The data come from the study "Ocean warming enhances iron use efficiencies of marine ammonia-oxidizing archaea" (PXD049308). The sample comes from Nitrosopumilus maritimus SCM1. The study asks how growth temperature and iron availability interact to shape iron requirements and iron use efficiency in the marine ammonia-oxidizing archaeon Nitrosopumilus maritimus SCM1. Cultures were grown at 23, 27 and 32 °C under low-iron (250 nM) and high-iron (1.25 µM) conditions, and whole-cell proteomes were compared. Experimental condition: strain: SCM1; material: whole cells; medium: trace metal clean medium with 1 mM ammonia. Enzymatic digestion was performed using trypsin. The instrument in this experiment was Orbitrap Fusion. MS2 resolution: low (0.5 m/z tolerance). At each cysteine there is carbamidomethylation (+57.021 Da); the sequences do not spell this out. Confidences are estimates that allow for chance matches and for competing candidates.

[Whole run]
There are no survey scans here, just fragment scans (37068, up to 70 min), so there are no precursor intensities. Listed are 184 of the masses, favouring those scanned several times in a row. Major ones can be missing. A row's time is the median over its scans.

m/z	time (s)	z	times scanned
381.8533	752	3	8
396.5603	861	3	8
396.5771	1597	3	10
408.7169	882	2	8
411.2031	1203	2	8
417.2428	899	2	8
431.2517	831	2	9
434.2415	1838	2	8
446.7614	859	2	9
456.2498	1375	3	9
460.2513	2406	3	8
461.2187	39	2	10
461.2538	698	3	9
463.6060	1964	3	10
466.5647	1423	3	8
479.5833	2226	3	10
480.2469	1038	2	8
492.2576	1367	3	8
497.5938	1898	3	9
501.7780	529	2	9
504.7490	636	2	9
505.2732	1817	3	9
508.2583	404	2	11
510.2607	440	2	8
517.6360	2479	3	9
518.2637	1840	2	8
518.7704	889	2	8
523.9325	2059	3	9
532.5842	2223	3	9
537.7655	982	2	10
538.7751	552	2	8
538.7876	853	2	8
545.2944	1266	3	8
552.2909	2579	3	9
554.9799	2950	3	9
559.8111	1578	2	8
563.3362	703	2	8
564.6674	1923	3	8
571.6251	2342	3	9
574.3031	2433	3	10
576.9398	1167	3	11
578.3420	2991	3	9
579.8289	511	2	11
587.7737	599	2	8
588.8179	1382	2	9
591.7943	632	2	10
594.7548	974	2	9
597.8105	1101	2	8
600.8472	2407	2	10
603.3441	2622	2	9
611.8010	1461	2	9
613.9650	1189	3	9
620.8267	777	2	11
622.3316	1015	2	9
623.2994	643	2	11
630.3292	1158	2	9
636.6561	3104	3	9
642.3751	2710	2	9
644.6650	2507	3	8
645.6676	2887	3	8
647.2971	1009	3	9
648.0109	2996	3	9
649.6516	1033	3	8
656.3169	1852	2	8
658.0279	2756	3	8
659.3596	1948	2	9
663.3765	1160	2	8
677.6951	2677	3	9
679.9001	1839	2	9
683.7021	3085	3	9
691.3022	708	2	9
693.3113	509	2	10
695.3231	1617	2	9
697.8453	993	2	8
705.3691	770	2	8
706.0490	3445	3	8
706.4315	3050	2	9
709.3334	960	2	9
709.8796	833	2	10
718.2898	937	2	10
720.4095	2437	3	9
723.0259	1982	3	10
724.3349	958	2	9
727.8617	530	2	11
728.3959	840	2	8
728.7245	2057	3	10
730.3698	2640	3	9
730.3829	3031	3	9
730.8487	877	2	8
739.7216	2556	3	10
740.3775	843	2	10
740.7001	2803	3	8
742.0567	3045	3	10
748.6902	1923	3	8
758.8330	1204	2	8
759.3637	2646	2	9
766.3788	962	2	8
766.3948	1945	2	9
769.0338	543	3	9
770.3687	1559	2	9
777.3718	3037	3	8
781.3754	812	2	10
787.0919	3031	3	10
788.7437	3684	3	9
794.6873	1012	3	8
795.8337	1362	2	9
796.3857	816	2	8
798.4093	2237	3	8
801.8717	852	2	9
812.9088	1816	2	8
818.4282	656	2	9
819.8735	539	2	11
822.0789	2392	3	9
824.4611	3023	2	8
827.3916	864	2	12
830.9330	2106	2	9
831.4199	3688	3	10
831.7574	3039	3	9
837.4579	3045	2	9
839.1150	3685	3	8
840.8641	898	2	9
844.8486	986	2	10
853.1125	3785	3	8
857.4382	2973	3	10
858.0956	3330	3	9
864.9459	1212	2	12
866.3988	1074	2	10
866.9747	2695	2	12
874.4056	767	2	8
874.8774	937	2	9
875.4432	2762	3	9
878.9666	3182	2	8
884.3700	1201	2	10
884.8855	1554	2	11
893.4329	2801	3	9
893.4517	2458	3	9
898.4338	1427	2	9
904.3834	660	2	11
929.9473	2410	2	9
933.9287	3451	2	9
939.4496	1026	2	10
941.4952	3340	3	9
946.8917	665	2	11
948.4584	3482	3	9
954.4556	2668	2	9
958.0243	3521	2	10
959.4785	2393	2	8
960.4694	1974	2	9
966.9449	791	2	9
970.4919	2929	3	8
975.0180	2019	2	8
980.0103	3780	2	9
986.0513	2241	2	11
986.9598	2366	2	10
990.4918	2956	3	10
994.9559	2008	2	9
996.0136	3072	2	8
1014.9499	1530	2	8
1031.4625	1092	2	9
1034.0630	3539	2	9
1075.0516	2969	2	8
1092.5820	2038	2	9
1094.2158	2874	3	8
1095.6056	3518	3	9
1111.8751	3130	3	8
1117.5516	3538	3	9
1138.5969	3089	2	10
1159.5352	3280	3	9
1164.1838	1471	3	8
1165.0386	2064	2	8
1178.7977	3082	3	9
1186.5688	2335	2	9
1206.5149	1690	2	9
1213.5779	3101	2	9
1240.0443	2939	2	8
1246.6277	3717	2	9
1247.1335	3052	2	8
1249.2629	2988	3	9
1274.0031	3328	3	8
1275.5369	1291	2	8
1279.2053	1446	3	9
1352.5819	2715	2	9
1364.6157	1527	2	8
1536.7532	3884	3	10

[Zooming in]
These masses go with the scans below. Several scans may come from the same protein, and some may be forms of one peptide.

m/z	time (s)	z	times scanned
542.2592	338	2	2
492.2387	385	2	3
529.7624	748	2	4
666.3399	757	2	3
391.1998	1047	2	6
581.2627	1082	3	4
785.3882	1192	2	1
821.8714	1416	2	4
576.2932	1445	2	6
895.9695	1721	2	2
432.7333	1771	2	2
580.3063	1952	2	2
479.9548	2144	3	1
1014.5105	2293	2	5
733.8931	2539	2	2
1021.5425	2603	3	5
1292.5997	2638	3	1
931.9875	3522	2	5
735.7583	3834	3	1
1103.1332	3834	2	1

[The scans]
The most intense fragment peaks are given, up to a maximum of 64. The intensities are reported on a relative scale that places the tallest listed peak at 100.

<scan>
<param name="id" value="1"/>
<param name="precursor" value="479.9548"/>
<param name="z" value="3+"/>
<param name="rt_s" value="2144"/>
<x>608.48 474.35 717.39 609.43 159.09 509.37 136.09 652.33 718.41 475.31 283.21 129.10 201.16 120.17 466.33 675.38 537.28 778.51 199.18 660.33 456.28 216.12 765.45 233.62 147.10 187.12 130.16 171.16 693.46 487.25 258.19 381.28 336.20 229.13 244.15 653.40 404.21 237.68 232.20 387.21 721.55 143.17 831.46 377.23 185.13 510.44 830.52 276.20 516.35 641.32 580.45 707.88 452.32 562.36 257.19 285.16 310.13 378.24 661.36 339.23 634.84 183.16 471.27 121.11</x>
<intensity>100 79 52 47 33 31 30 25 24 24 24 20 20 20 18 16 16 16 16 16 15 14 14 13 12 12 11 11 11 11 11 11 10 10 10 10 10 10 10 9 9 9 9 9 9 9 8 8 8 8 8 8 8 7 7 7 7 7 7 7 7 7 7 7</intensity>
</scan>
Peaks accounted for:
y1 +K: 147.10
y2 +E: 276.20
y3 +T: 377.23
y4++ +P: 237.68
y5 +W: 660.33
y6 +G: 717.39
y7 +I: 830.52
b3 +KPI: 339.23
b4 +L: 452.32
b5 +G: 509.37
b6 +V: 608.48
b7 +I: 721.55
b8 +G: 778.51
y1-H2O: 129.10
y2-H2O: 258.19
y4-H2O or y8-H2O++: 456.28
immonium W: 159.09
b5 13C: 510.44
b6 13C: 609.43
y5 13C: 661.36
y6 13C: 718.41
Likeliest peptide: KPILGVIGWPTEK
Posterior probability: 99%

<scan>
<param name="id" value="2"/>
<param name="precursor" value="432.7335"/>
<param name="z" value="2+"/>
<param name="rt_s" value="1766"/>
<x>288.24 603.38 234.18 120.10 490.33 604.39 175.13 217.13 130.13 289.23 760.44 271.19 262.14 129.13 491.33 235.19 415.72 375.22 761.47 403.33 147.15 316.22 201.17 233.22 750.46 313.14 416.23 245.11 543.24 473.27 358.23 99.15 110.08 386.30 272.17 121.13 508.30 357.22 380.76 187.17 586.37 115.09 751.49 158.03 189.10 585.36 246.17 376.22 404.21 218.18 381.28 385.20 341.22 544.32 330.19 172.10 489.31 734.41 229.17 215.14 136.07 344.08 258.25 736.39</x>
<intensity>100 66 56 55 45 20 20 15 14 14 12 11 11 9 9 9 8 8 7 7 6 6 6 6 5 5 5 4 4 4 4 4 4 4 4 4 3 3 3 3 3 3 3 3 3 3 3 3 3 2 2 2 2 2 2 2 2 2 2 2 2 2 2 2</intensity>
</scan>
Peaks accounted for:
y1 +R: 175.13
y2 +L: 288.24
y3 +D: 403.33
y4 +S: 490.33
y5 +L: 603.38
y6 +F: 750.46
b2 +NF: 262.14
b3 +L: 375.22
y2-NH3: 271.19
y3-H2O: 385.20
y4-NH3: 473.27
y5-H2O: 585.36
y5-NH3: 586.37
b2-NH3: 245.11
b3-H2O: 357.22
b3-NH3: 358.23
a2: 234.18
immonium F: 120.10
b3 13C: 376.22
y3 13C: 404.21
y4 13C: 491.33
y5 13C: 604.39
y6 13C: 751.49
Likeliest peptide: NFLSDLR
Posterior probability: 99%

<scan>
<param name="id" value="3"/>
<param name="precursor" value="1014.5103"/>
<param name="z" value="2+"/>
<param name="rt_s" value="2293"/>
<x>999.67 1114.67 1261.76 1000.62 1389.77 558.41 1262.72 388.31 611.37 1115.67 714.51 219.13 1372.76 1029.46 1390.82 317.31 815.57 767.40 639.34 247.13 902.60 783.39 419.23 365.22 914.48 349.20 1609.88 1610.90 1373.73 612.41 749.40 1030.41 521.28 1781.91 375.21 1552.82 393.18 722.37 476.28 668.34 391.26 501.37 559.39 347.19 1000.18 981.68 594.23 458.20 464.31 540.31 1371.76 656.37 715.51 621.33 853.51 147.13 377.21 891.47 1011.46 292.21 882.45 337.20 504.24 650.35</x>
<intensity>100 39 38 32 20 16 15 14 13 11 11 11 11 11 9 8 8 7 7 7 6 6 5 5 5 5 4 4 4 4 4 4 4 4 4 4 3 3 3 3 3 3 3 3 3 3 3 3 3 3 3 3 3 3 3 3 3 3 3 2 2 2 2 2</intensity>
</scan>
Peaks accounted for:
y1 +K: 147.13
y3 +GL: 317.31
y4 +A: 388.31
y5 +I: 501.37
y6 +G: 558.41
y8 +GV: 714.51
y9 +T: 815.57
y10 +S: 902.60
y11 +P: 999.67
y12 +D: 1114.67
y13 +F: 1261.76
y14 +Q: 1389.77
y15 +Y: 1552.82
y16 +G: 1609.88
y18 +GD: 1781.91
y18++: 891.47
b2 +FV: 247.13
b4 +GD: 419.23
b5 +G: 476.28
b6 +Y: 639.34
b7 +Q: 767.40
b8 +F: 914.48
b9 +D: 1029.46
y11-H2O: 981.68
y14-NH3: 1372.76
y18-H2O++: 882.45
b5-H2O: 458.20
b6-H2O: 621.33
b7-H2O: 749.40
b9-H2O: 1011.46
a2: 219.13
a4: 391.26
a6: 611.37
y6 13C: 559.39
y8 13C: 715.51
b9 13C: 1030.41
y12 13C: 1115.67
y13 13C: 1262.72
y14-NH3 13C: 1373.73
y14 13C: 1390.82
y16 13C: 1610.90
Likeliest peptide: FVGDGYQFDPSTGVGIAGLK
Posterior probability: 99%

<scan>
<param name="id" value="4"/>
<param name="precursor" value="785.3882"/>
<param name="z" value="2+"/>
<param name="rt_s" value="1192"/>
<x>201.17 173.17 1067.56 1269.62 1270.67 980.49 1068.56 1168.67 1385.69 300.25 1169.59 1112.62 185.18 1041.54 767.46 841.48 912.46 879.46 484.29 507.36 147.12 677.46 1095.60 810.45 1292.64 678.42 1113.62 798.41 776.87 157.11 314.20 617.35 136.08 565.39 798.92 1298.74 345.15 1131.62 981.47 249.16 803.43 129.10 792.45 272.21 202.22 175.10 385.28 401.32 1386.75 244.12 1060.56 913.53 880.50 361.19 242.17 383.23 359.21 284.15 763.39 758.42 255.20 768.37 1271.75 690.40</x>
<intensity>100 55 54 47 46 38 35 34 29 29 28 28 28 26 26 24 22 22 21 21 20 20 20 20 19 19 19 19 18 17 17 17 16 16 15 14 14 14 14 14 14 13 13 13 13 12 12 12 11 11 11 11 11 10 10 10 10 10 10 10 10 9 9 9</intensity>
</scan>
Peaks accounted for:
y1 +K: 147.12
y5: 565.39
y6 +I: 678.42
y7 +Y: 841.48
y8 +A: 912.46
y9 +E: 1041.54
y10 +A: 1112.62
y12 +GE: 1298.74
y13 +S: 1385.69
b2 +IA: 185.18
b3 +S: 272.21
y1-H2O: 129.10
y10-NH3: 1095.60
a2: 157.11
a3 or y2-H2O: 244.12
immonium Y: 136.08
y8 13C: 913.53
y10 13C: 1113.62
y13 13C: 1386.75
Likeliest peptide: IASGEAEAYITTTDK
Posterior probability: 95%
Alternatives: IASEGAEAYITTTDK (5%)

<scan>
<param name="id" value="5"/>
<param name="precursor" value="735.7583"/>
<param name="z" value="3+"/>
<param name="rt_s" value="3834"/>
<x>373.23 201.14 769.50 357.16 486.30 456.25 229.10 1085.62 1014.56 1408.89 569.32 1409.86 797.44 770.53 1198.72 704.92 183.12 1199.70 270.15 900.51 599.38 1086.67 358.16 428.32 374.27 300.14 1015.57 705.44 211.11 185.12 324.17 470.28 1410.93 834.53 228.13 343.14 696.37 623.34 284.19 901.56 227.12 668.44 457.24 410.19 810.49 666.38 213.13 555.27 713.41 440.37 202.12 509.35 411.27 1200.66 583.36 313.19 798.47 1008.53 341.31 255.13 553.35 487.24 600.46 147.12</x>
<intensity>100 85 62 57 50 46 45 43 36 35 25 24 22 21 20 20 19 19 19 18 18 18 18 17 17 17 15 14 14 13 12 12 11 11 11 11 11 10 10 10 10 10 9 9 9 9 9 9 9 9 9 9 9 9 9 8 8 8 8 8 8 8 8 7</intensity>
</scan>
Peaks accounted for:
y1 +K: 147.12
y3 +PE: 373.23
y4 +L: 486.30
y5 +I: 599.38
y7 +GL: 769.50
y8 +M: 900.51
y9 +N: 1014.56
y10 +A: 1085.62
y11 +L: 1198.72
y13 +PI: 1408.89
y13++: 704.92
b2 +DI: 229.10
b3 +A: 300.14
b4 +G: 357.16
b5 +V: 456.25
b6 +I: 569.32
b7 +V: 668.44
b8 +E: 797.44
b2-H2O: 211.11
a2: 201.14
b4 13C: 358.16
y3 13C: 374.27
b5 13C: 457.24
y4 13C: 487.24
y5 13C: 600.46
y7 13C: 770.53
b8 13C: 798.47
y8 13C: 901.56
y9 13C: 1015.57
y10 13C: 1086.67
y11 13C: 1199.70
y13 13C: 1409.86
Likeliest peptide: DIAGVIVEPILANMGLILPEK
Posterior probability: 99%

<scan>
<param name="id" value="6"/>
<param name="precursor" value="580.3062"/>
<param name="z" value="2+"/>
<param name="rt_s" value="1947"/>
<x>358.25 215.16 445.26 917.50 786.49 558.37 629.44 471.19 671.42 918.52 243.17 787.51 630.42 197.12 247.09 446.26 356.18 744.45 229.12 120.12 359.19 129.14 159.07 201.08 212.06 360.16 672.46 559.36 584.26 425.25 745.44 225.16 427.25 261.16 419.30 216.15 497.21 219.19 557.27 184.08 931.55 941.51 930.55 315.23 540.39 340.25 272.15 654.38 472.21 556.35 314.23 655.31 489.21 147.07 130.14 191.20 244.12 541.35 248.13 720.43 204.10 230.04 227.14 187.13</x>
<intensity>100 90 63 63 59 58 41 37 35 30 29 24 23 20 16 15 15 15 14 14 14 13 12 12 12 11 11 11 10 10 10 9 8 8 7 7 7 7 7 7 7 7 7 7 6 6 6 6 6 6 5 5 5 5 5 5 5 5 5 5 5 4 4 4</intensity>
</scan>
Peaks accounted for:
y1 +K: 147.07
y2 +G: 204.10
y3 +G: 261.16
y4 +P: 358.25
y5 +S: 445.26
y6 +L: 558.37
y7 +L: 671.42
y8 +D: 786.49
y9 +M: 917.50
b2 +EI: 243.17
b4 +MD: 489.21
y1-H2O: 129.14
y2-NH3: 187.13
y4-H2O: 340.25
y5-H2O: 427.25
y6-H2O: 540.39
y7-NH3: 654.38
b2-H2O: 225.16
b3-H2O: 356.18
b4-H2O: 471.19
b5-H2O: 584.26
a2: 215.16
y4 13C: 359.19
y5 13C: 446.26
y6 13C: 559.36
y7 13C: 672.46
y8 13C: 787.51
y9 13C: 918.52
Likeliest peptide: EIMDLLSPGGK
Posterior probability: 99%

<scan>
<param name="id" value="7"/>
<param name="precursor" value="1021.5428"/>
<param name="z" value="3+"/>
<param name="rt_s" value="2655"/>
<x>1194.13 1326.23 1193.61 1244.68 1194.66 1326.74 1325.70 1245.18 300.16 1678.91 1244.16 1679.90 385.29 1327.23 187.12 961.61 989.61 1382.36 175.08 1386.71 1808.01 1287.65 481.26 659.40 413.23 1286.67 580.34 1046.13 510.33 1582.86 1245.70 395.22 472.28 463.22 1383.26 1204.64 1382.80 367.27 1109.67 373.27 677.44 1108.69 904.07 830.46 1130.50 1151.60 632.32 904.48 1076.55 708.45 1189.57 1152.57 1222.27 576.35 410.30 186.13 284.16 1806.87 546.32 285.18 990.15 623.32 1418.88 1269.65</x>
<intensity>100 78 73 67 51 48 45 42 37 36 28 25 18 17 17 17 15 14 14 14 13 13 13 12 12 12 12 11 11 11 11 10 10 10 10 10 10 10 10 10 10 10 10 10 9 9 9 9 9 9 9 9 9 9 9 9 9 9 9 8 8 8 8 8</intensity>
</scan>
Peaks accounted for:
y1 +R: 175.08
y5: 632.32
y8 +SEI: 961.61
y8++: 481.26
y9 +D: 1076.55
y10 +Q: 1204.64
y12 +LT: 1418.88
y14 +PY: 1678.91
y15 +K: 1806.87
y15++: 904.07
y19++: 1109.67
y21++ +PA: 1194.13
y22++ +T: 1244.16
y23++ +Y: 1325.70
y24++ +I: 1382.36
b2 +EG: 187.12
b3 +L: 300.16
b4 +I: 413.23
b5 +Y: 576.35
b6 +T: 677.44
y11-H2O: 1287.65
b4-H2O: 395.22
b6-H2O: 659.40
a4: 385.29
y6++ or y3-H2O: 373.27
y14 13C: 1679.90
Likeliest peptide: EGLIYTPAQLAVKPYLTQDSEIQITDR
Posterior probability: 99%

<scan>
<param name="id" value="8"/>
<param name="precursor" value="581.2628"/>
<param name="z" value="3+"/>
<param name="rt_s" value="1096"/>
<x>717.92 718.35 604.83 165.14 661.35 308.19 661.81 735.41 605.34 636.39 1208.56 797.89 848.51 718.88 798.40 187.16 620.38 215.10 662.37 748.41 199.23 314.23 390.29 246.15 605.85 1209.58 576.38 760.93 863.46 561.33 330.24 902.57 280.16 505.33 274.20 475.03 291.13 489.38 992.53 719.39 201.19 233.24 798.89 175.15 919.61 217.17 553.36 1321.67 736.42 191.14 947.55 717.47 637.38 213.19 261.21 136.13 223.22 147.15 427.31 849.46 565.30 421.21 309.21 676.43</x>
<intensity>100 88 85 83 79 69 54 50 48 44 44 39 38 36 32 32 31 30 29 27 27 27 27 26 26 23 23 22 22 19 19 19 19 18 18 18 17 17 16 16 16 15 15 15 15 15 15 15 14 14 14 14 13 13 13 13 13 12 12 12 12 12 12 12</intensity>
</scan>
Peaks accounted for:
y1 +R: 175.15
y3 +QS: 390.29
y4 +D: 505.33
y5 +D: 620.38
y6 +K: 748.41
y7 +D: 863.46
y8 +E: 992.53
y9++ +E: 561.33
y10 +S: 1208.56
y10++: 604.83
y11 +L: 1321.67
y11++: 661.35
y12++ +I: 717.92
y13++ +C: 797.89
b2 +FC: 308.19
b3 +I: 421.21
a2: 280.16
y10 13C: 1209.58
Likeliest peptide: FCILSEEDKDDQSR
Posterior probability: 99%

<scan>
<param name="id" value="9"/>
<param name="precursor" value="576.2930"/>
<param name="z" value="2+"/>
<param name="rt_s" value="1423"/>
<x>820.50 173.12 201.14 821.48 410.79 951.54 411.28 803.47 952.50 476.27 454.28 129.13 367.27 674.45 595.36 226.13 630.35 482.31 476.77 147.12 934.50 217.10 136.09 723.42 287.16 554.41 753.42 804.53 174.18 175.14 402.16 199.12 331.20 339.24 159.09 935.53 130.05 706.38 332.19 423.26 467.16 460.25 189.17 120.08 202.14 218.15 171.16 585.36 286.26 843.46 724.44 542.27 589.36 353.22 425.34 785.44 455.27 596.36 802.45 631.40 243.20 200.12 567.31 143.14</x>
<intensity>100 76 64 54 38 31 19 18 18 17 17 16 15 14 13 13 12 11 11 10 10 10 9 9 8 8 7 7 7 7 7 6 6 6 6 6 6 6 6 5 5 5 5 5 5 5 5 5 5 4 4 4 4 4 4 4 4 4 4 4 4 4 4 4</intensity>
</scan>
Peaks accounted for:
y1 +K: 147.12
y3 +YG: 367.27
y4 +D: 482.31
y5 +I: 595.36
y6 +Q: 723.42
y7 +P: 820.50
y7++: 410.79
y8 +M: 951.54
y8++: 476.27
b2 +SI: 201.14
b3 +M: 332.19
b7: 785.44
y1-H2O: 129.13
y6-NH3: 706.38
y7-H2O: 802.45
y7-NH3: 803.47
y8-NH3: 934.50
b4-H2O: 411.28
a2: 173.12
precursor-H2O++: 567.31
immonium Y: 136.09
y5 13C: 596.36
y6 13C: 724.44
y7-NH3 13C: 804.53
y7 13C: 821.48
y8-NH3 13C: 935.53
y8 13C: 952.50
Likeliest peptide: SIMPQIDYGK
Posterior probability: 99%

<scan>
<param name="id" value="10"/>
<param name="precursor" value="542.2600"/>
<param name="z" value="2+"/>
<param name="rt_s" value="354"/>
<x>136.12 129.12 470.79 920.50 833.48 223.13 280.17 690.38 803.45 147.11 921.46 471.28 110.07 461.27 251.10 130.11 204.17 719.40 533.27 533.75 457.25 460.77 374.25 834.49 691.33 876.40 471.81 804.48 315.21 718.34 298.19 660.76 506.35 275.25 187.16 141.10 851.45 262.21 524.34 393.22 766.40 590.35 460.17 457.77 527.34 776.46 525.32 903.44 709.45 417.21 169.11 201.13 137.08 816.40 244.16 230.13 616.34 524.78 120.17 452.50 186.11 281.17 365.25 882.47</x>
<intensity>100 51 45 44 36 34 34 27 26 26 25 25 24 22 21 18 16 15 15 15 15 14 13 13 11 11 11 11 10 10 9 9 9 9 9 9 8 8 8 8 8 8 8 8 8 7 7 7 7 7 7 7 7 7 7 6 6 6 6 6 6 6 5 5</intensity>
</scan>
Peaks accounted for:
y1 +K: 147.11
y2 +K: 275.25
y3 +W: 461.27
y4 +E: 590.35
y5 +E: 719.40
y6 +N: 833.48
y6++: 417.21
y7 +S: 920.50
y7++: 460.77
b2 +YS: 251.10
b3 +N: 365.25
y1-H2O: 129.12
y6-NH3: 816.40
y7-NH3: 903.44
a2: 223.13
precursor-H2O++: 533.27
y6 13C: 834.49
y7 13C: 921.46
Likeliest peptide: YSNEEWKK
Posterior probability: 99%

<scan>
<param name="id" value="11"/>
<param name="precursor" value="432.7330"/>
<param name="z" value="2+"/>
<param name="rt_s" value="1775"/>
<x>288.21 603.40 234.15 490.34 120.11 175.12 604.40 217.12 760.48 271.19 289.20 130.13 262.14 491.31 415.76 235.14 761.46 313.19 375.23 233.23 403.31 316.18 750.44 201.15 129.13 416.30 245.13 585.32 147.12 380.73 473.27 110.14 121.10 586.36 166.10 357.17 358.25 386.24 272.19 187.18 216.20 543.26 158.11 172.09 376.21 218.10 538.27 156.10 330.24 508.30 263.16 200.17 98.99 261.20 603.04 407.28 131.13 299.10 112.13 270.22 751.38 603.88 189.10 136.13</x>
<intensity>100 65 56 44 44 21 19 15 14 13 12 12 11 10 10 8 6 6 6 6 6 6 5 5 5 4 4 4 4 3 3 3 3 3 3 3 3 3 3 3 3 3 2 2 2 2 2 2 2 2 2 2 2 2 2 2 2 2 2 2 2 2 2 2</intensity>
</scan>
The same precursor as scan 2 and at about the same time. The peaks in common include that scan's b2, b3, y1, y2, y3, y4, y5 and y6.
Peaks accounted for:
y1 +R: 175.12
y2 +L: 288.21
y3 +D: 403.31
y4 +S: 490.34
y5 +L: 603.40
y6 +F: 750.44
b2 +NF: 262.14
b3 +L: 375.23
y1-NH3: 158.11
y2-H2O: 270.22
y2-NH3: 271.19
y3-NH3: 386.24
y4-NH3: 473.27
y5-H2O: 585.32
b2-NH3: 245.13
b3-H2O: 357.17
a2: 234.15
immonium F: 120.11
y4 13C: 491.31
y6 13C: 751.38
Likeliest peptide: NFLSDLR
Posterior probability: 99%

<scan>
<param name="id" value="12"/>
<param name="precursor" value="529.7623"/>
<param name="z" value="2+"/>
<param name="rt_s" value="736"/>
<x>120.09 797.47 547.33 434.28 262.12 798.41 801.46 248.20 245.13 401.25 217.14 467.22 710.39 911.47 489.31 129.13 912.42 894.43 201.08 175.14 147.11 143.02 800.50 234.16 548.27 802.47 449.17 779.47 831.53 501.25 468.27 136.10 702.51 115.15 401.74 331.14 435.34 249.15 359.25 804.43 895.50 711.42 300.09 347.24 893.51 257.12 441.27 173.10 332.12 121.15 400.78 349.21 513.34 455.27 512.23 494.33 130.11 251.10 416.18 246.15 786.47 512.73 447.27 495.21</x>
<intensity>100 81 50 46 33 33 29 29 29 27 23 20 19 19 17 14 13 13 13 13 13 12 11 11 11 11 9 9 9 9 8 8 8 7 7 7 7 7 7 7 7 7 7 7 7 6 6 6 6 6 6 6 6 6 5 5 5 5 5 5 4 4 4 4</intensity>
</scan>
Peaks accounted for:
y1 +K: 147.11
y2 +T: 248.20
y4 +GE: 434.28
y5 +I: 547.33
y6 +Y: 710.39
y7 +S: 797.47
y8 +N: 911.47
b2 +FN: 262.12
b3 +S: 349.21
b4 +Y: 512.23
y1-H2O: 129.13
y3-H2O: 359.25
y4-H2O: 416.18
y7-H2O: 779.47
y8-H2O: 893.51
b2-NH3: 245.13
b3-H2O: 331.14
b4-H2O: 494.33
a2: 234.16
b8-H2O or y8-NH3: 894.43
immonium Y: 136.10
y4 13C: 435.34
y5 13C: 548.27
y6 13C: 711.42
y7 13C: 798.41
Likeliest peptide: FNSYIGETK
Posterior probability: 99%

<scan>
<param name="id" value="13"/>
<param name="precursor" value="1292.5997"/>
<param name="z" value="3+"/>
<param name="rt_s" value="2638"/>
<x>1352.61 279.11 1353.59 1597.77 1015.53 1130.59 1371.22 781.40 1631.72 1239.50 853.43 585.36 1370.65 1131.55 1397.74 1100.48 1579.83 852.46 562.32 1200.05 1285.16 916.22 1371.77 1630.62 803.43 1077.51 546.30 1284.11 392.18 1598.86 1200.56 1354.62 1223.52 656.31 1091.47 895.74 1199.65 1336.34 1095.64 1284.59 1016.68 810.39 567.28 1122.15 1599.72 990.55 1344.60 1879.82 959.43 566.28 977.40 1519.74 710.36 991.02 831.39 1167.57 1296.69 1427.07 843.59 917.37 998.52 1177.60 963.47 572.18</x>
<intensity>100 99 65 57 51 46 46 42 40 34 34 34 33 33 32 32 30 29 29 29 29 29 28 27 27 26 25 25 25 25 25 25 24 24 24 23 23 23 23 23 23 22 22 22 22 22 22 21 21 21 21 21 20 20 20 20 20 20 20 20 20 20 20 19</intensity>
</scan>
Peaks accounted for: none made
Likeliest peptide: none found

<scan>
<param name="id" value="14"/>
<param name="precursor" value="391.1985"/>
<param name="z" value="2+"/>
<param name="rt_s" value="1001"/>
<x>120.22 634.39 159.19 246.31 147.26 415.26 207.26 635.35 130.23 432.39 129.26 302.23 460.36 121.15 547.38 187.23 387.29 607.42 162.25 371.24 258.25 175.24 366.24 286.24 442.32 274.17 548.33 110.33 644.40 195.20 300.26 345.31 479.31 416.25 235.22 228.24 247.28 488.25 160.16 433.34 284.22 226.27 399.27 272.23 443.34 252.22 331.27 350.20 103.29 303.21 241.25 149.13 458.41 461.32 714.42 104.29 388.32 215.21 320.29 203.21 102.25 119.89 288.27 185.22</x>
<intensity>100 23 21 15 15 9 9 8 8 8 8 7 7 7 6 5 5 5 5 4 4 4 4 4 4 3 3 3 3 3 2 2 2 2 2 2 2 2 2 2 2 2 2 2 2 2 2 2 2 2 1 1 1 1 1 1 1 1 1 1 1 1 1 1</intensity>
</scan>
Peaks accounted for:
y1 +R: 175.24
y5: 547.38
y6 +S: 634.39
b2 +M(ox)S: 235.22
b6: 607.42
a1: 120.22
a2: 207.26
y5 13C: 548.33
y6 13C: 635.35
Likeliest peptide: M(ox)STASLR
Posterior probability: 30%

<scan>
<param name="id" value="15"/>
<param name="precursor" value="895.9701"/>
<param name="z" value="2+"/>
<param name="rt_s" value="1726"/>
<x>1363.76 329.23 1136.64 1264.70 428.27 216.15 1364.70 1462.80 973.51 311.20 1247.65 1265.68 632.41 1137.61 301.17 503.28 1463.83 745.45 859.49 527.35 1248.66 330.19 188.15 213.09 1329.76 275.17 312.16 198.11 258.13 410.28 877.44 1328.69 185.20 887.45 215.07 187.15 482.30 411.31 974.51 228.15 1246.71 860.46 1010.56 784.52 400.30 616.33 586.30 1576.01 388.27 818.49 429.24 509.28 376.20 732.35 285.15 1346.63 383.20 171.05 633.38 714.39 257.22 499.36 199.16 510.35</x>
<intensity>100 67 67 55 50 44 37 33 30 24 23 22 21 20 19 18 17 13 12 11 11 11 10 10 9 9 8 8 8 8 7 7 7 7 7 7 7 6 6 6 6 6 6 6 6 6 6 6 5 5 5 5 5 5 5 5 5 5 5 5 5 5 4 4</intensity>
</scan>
Peaks accounted for:
y2 +QK: 275.17
y3 +L: 388.27
y4 +D: 503.28
y5 +E: 632.41
y6 +I: 745.45
y7 +N: 859.49
y8 +N: 973.51
y9 +Y: 1136.64
y10 +Q: 1264.70
y11 +V: 1363.76
y12 +V: 1462.80
y13 +L: 1576.01
b2 +NT: 216.15
b3 +L: 329.23
b4 +V: 428.27
b5 +V: 527.35
b7 +QY: 818.49
y2-H2O: 257.22
y2-NH3: 258.13
y10-H2O: 1246.71
y10-NH3: 1247.65
y11-NH3: 1346.63
b2-H2O: 198.11
b3-H2O: 311.20
b4-H2O: 410.28
b5-H2O: 509.28
a2: 188.15
a3: 301.17
a4: 400.30
a5: 499.36
b4 13C: 429.24
y5 13C: 633.38
y7 13C: 860.46
y8 13C: 974.51
y9 13C: 1137.61
y10-NH3 13C: 1248.66
y10 13C: 1265.68
y11 13C: 1364.70
y12 13C: 1463.83
Likeliest peptide: NTLVVQYNNIEDLQK
Posterior probability: 99%

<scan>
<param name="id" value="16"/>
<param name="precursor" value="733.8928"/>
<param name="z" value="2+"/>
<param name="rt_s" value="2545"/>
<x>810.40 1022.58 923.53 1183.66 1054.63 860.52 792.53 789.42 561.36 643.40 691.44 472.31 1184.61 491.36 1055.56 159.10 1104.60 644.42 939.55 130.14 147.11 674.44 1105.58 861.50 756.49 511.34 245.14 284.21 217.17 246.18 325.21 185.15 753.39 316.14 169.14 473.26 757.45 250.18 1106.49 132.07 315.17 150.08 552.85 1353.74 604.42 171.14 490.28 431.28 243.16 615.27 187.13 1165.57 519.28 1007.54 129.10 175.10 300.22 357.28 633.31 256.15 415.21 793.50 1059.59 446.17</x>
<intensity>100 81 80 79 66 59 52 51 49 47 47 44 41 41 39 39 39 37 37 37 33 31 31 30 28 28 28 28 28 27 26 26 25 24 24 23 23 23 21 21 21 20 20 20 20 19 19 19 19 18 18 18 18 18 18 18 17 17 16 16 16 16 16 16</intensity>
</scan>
Peaks accounted for:
y1 +K: 147.11
y5: 491.36
y6 +I: 604.42
y7 +S: 691.44
y8 +T: 792.53
y9 +F: 939.55
y10 +D: 1054.63
y11 +E: 1183.66
y13 +GI: 1353.74
b2 +LG: 171.14
b3 +I: 284.21
y1-H2O: 129.10
y1-NH3: 130.14
y2-NH3: 243.16
b5-NH3: 511.34
y8 13C: 793.50
y10 13C: 1055.56
y11 13C: 1184.61
Likeliest peptide: LGIEDFTSIGSSLK
Posterior probability: 99%

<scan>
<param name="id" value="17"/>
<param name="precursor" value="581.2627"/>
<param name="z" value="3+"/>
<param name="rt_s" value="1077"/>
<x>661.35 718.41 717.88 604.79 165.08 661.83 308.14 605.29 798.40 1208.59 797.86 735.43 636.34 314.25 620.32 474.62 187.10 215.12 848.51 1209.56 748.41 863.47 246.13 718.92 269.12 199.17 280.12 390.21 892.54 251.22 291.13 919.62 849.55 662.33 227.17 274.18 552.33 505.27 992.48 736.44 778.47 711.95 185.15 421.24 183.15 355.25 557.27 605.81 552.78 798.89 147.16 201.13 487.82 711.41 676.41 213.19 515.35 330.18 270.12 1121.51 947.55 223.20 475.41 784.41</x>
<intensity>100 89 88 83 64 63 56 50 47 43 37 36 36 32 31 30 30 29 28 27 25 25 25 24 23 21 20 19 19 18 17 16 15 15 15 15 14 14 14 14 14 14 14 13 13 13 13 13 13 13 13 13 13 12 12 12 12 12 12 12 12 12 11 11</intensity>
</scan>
Same precursor as scan 8 and at about the same time. The peaks in common include that scan's y6, y7, y8, y10, y10++, y11++, y12++ and y13++.
Peaks accounted for:
y3 +QSR: 390.21
y4 +D: 505.27
y5 +D: 620.32
y6 +K: 748.41
y7 +D: 863.47
y8 +E: 992.48
y9 +E: 1121.51
y10 +S: 1208.59
y10++: 604.79
y11++ +L: 661.35
y12++ +I: 717.88
y13++ +C: 797.86
b2 +FC: 308.14
b3 +I: 421.24
b13++: 784.41
y8-H2O++: 487.82
a2: 280.12
y10 13C: 1209.56
Likeliest peptide: FCILSEEDKDDQSR
Posterior probability: 99%

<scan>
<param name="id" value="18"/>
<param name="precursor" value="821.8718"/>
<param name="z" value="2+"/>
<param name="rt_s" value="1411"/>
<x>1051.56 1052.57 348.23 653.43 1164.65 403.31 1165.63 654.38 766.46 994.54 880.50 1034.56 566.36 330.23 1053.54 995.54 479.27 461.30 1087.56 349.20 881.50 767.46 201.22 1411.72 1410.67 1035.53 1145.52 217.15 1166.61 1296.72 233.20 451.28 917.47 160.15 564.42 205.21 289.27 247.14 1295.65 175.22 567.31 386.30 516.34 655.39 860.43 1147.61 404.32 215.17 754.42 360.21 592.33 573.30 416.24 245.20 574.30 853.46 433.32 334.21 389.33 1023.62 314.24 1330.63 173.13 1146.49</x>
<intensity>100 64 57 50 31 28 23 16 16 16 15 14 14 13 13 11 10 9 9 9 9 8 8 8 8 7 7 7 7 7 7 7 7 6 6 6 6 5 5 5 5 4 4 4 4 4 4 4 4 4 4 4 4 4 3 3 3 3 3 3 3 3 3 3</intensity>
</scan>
Peaks accounted for:
y1 +R: 175.22
y2 +N: 289.27
y3 +N: 403.31
y4 +Y: 566.36
y5 +S: 653.43
y6 +I: 766.46
y7 +N: 880.50
y8 +N: 994.54
y9 +G: 1051.56
y10 +L: 1164.65
y11 +M: 1295.65
y12 +D: 1410.67
b2 +MT: 233.20
b3 +D: 348.23
b4 +M: 479.27
b5 +L: 592.33
y3-NH3: 386.30
y9-NH3: 1034.56
y10-NH3: 1147.61
b2-H2O: 215.17
b3-H2O: 330.23
b4-H2O: 461.30
b8-NH3: 860.43
a2: 205.21
a4: 451.28
a5: 564.42
y3 13C: 404.32
y4 13C: 567.31
y5 13C: 654.38
y6 13C: 767.46
y7 13C: 881.50
y8 13C: 995.54
y9-NH3 13C: 1035.53
y9 13C: 1052.57
y10 13C: 1165.63
y12 13C: 1411.72
Likeliest peptide: MTDMLGNNISYNNR
Posterior probability: 99%

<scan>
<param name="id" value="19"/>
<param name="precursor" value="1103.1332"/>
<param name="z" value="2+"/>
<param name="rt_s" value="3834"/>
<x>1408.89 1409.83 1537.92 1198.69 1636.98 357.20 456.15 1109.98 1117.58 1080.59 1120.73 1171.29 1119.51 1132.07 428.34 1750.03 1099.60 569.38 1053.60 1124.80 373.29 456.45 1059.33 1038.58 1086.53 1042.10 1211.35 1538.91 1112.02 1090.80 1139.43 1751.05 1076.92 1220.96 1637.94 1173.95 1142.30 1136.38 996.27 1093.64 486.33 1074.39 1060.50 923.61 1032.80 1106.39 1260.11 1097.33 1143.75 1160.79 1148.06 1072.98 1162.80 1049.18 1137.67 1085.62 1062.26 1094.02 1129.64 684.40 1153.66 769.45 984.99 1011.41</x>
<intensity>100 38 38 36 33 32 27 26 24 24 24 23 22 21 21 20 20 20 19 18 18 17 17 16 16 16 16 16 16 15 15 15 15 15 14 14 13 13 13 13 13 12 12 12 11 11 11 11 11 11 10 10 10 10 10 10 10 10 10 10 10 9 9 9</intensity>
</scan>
Same neutral mass as scan 5, at another charge and at about the same time. Recurring here: scan 5's b4, b5, b6, y3, y4, y10, y11 and y13.
Peaks accounted for:
y3 +PEK: 373.29
y4 +L: 486.33
y10: 1085.62
y11 +L: 1198.69
y13 +PI: 1408.89
y14 +E: 1537.92
y15 +V: 1636.98
y16 +I: 1750.03
b4: 357.20
b5 +V: 456.15
b6 +I: 569.38
b11: 1120.73
a5: 428.34
y7 or a8: 769.45
y13 13C: 1409.83
y14 13C: 1538.91
y15 13C: 1637.94
y16 13C: 1751.05
Likeliest peptide: DIAGVIVEPILANMGLILPEK
Posterior probability: 99%

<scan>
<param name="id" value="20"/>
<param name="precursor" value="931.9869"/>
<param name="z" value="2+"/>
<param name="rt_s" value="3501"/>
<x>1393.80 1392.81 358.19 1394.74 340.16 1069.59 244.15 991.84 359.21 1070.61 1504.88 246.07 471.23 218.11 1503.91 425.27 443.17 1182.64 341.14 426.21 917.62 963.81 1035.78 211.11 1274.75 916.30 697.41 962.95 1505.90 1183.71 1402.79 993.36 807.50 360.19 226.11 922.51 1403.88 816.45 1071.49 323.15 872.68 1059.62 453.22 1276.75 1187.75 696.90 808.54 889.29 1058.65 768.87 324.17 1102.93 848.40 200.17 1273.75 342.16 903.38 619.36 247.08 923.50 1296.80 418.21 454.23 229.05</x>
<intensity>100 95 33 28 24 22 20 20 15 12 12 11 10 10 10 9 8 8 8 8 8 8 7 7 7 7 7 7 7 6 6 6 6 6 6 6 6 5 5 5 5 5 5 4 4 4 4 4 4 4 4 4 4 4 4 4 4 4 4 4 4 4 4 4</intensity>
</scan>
Peaks accounted for:
y7: 807.50
y8 +D: 922.51
y9 +F: 1069.59
y10 +I: 1182.64
y12 +PL: 1392.81
y12++: 696.90
b2 +EN: 244.15
b3 +N: 358.19
b4 +I: 471.23
b2-H2O: 226.11
b3-H2O: 340.16
b4-H2O: 453.22
a4: 443.17
y9 13C: 1070.61
y10 13C: 1183.71
y12 13C: 1393.80
Likeliest peptide: ENNIPLIFDEVVTGFR
Posterior probability: 90%

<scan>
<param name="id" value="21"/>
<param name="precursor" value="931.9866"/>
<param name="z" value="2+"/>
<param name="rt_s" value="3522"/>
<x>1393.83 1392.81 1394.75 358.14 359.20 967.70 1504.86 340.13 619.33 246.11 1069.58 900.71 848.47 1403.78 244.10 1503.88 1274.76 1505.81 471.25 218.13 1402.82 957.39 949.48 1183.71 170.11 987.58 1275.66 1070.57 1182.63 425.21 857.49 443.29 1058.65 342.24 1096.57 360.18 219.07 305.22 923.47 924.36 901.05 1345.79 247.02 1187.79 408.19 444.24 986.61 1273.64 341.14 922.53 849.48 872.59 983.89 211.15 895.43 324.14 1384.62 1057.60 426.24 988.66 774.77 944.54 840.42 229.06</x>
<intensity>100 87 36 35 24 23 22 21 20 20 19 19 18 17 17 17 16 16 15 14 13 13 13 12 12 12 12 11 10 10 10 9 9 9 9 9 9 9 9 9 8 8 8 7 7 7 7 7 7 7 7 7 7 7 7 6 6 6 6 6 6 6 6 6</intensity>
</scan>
Same precursor as scan 20 and at about the same time. Shared peaks include that scan's b2, b3, b4, y8, y9, y10 and y12.
Peaks accounted for:
y8: 922.53
y9 +F: 1069.58
y10 +I: 1182.63
y12 +PL: 1392.81
y13 +I: 1505.81
b2 +EN: 244.10
b3 +N: 358.14
b4 +I: 471.25
y2-NH3: 305.22
b3-H2O: 340.13
a4: 443.29
y9 13C: 1070.57
Likeliest peptide: ENNIPLIFDEVVTGFR
Posterior probability: 90%

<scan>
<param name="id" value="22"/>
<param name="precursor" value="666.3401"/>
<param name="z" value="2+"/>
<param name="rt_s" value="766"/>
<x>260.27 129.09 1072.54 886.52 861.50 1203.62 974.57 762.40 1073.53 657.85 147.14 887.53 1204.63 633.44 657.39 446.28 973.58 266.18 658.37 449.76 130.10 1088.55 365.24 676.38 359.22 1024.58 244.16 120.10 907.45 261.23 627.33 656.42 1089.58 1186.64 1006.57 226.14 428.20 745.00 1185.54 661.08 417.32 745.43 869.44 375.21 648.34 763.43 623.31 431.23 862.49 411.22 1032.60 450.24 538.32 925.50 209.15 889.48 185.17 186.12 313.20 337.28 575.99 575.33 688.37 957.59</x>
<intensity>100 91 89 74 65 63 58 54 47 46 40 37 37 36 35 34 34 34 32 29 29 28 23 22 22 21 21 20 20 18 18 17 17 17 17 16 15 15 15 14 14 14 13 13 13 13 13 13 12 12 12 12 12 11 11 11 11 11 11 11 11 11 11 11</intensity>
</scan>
Peaks accounted for:
y1 +K: 147.14
y2 +L: 260.27
y3 +D: 375.21
y5 +EA: 575.33
y6 +T: 676.38
y8 +PI: 886.52
y9 +S: 973.58
y10 +D: 1088.55
y11 +D: 1203.62
b2 +KD: 244.16
b3 +D: 359.22
b6 +SPI: 656.42
b9 +TEA: 957.59
b10 +D: 1072.54
b11 +L: 1185.54
y1-H2O: 129.09
y11-NH3: 1186.64
b2-H2O: 226.14
b4-H2O: 428.20
b8-NH3: 869.44
y4 or b4: 446.28
precursor-H2O++: 657.39
y8 13C: 887.53
b10 13C: 1073.53
y10 13C: 1089.58
y11 13C: 1204.63
Likeliest peptide: KDDSPITEADLK
Posterior probability: 99%

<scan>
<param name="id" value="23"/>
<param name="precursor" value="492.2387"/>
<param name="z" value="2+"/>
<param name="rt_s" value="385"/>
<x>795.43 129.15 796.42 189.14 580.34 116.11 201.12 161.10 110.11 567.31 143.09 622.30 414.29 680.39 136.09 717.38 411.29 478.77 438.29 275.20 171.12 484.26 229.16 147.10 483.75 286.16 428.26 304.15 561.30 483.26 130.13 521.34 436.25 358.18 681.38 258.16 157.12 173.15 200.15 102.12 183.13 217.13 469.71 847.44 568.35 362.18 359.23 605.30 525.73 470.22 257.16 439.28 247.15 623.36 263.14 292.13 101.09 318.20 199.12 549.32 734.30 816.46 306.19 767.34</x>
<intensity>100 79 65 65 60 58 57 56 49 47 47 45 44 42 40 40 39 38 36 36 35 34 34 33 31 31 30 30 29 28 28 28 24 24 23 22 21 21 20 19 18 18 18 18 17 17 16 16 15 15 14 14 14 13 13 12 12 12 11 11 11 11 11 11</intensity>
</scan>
Peaks accounted for:
y1 +K: 147.10
y2 +Q: 275.20
y3 +Y: 438.29
y4 +E: 567.31
y5 +I: 680.39
y6 +D: 795.43
b2 +ST: 189.14
b3 +D: 304.15
y1-H2O: 129.15
y2-H2O: 257.16
y2-NH3: 258.16
y4-H2O: 549.32
b2-H2O: 171.12
b3-H2O: 286.16
a2: 161.10
precursor-H2O++: 483.26
immonium Y: 136.09
y3 13C: 439.28
y4 13C: 568.35
y5 13C: 681.38
y6 13C: 796.42
Likeliest peptide: STDIEYQK
Posterior probability: 99%

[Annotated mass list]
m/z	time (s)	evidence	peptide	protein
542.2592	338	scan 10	YSNEEWKK	Inositol monophosphatase (A9A515)
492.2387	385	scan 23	STDIEYQK	Chemotaxis methyl-accepting receptor HlyB-like 4HB MCP domain-containing protein (A9A3P8)
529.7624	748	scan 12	FNSYIGETK	Chemotaxis methyl-accepting receptor HlyB-like 4HB MCP domain-containing protein (A9A3P8)
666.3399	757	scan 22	KDDSPITEADLK	Inositol monophosphatase (A9A515)
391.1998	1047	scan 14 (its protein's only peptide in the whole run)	M(ox)STASLR (only a guess)	Hemerythrin HHE cation binding domain protein (A9A628), if the peptide is right (rests on one peptide)
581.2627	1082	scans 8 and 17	FCILSEEDKDDQSR	Inositol monophosphatase (A9A515)
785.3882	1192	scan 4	IASGEAEAYITTTDK	Inositol monophosphatase (A9A515)
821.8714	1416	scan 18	MTDMLGNNISYNNR	Inositol monophosphatase (A9A515)
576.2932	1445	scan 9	SIMPQIDYGK	4Fe-4S ferredoxin iron-sulfur binding domain protein (A9A349)
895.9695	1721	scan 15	NTLVVQYNNIEDLQK	hemL
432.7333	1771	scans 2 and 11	NFLSDLR	hemL
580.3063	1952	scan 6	EIMDLLSPGGK	hemL
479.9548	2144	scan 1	KPILGVIGWPTEK	Inositol monophosphatase (A9A515)
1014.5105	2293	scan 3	FVGDGYQFDPSTGVGIAGLK	4Fe-4S ferredoxin iron-sulfur binding domain protein (A9A349)
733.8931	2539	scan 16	LGIEDFTSIGSSLK	Inositol monophosphatase (A9A515)
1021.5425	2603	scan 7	EGLIYTPAQLAVKPYLTQDSEIQITDR	4Fe-4S ferredoxin iron-sulfur binding domain protein (A9A349)
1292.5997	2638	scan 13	no label	-
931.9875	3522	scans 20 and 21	ENNIPLIFDEVVTGFR	hemL
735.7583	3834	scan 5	DIAGVIVEPILANMGLILPEK	hemL
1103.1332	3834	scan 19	DIAGVIVEPILANMGLILPEK	hemL

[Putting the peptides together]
- Scans 1, 4, 8, 10, 16, 17, 18 and 22: 7 peptides of Inositol monophosphatase (Nmar_0024, A9A515). These scans cover residues 41-52, 66-79, 115-127, 141-148, 180-193, 197-211 and 231-244 of its 271 residues.
- Scans 2, 5, 6, 11, 15, 19, 20 and 21: 5 peptides of Glutamate-1-semialdehyde 2,1-aminomutase (hemL, A9A1A0). These scans cover residues 171-185, 192-219, 224-239 and 276-286 of its 424 residues.
- Scans 3, 7 and 9: 3 peptides of 4Fe-4S ferredoxin iron-sulfur binding domain protein (Nmar_0281, A9A349). These scans cover residues 34-53, 95-104 and 134-160 of its 165 residues.
- Scans 12 and 23: 2 peptides of Chemotaxis methyl-accepting receptor HlyB-like 4HB MCP domain-containing protein (Nmar_1414, A9A3P8). These scans cover residues 57-64 and 116-124 of its 165 residues.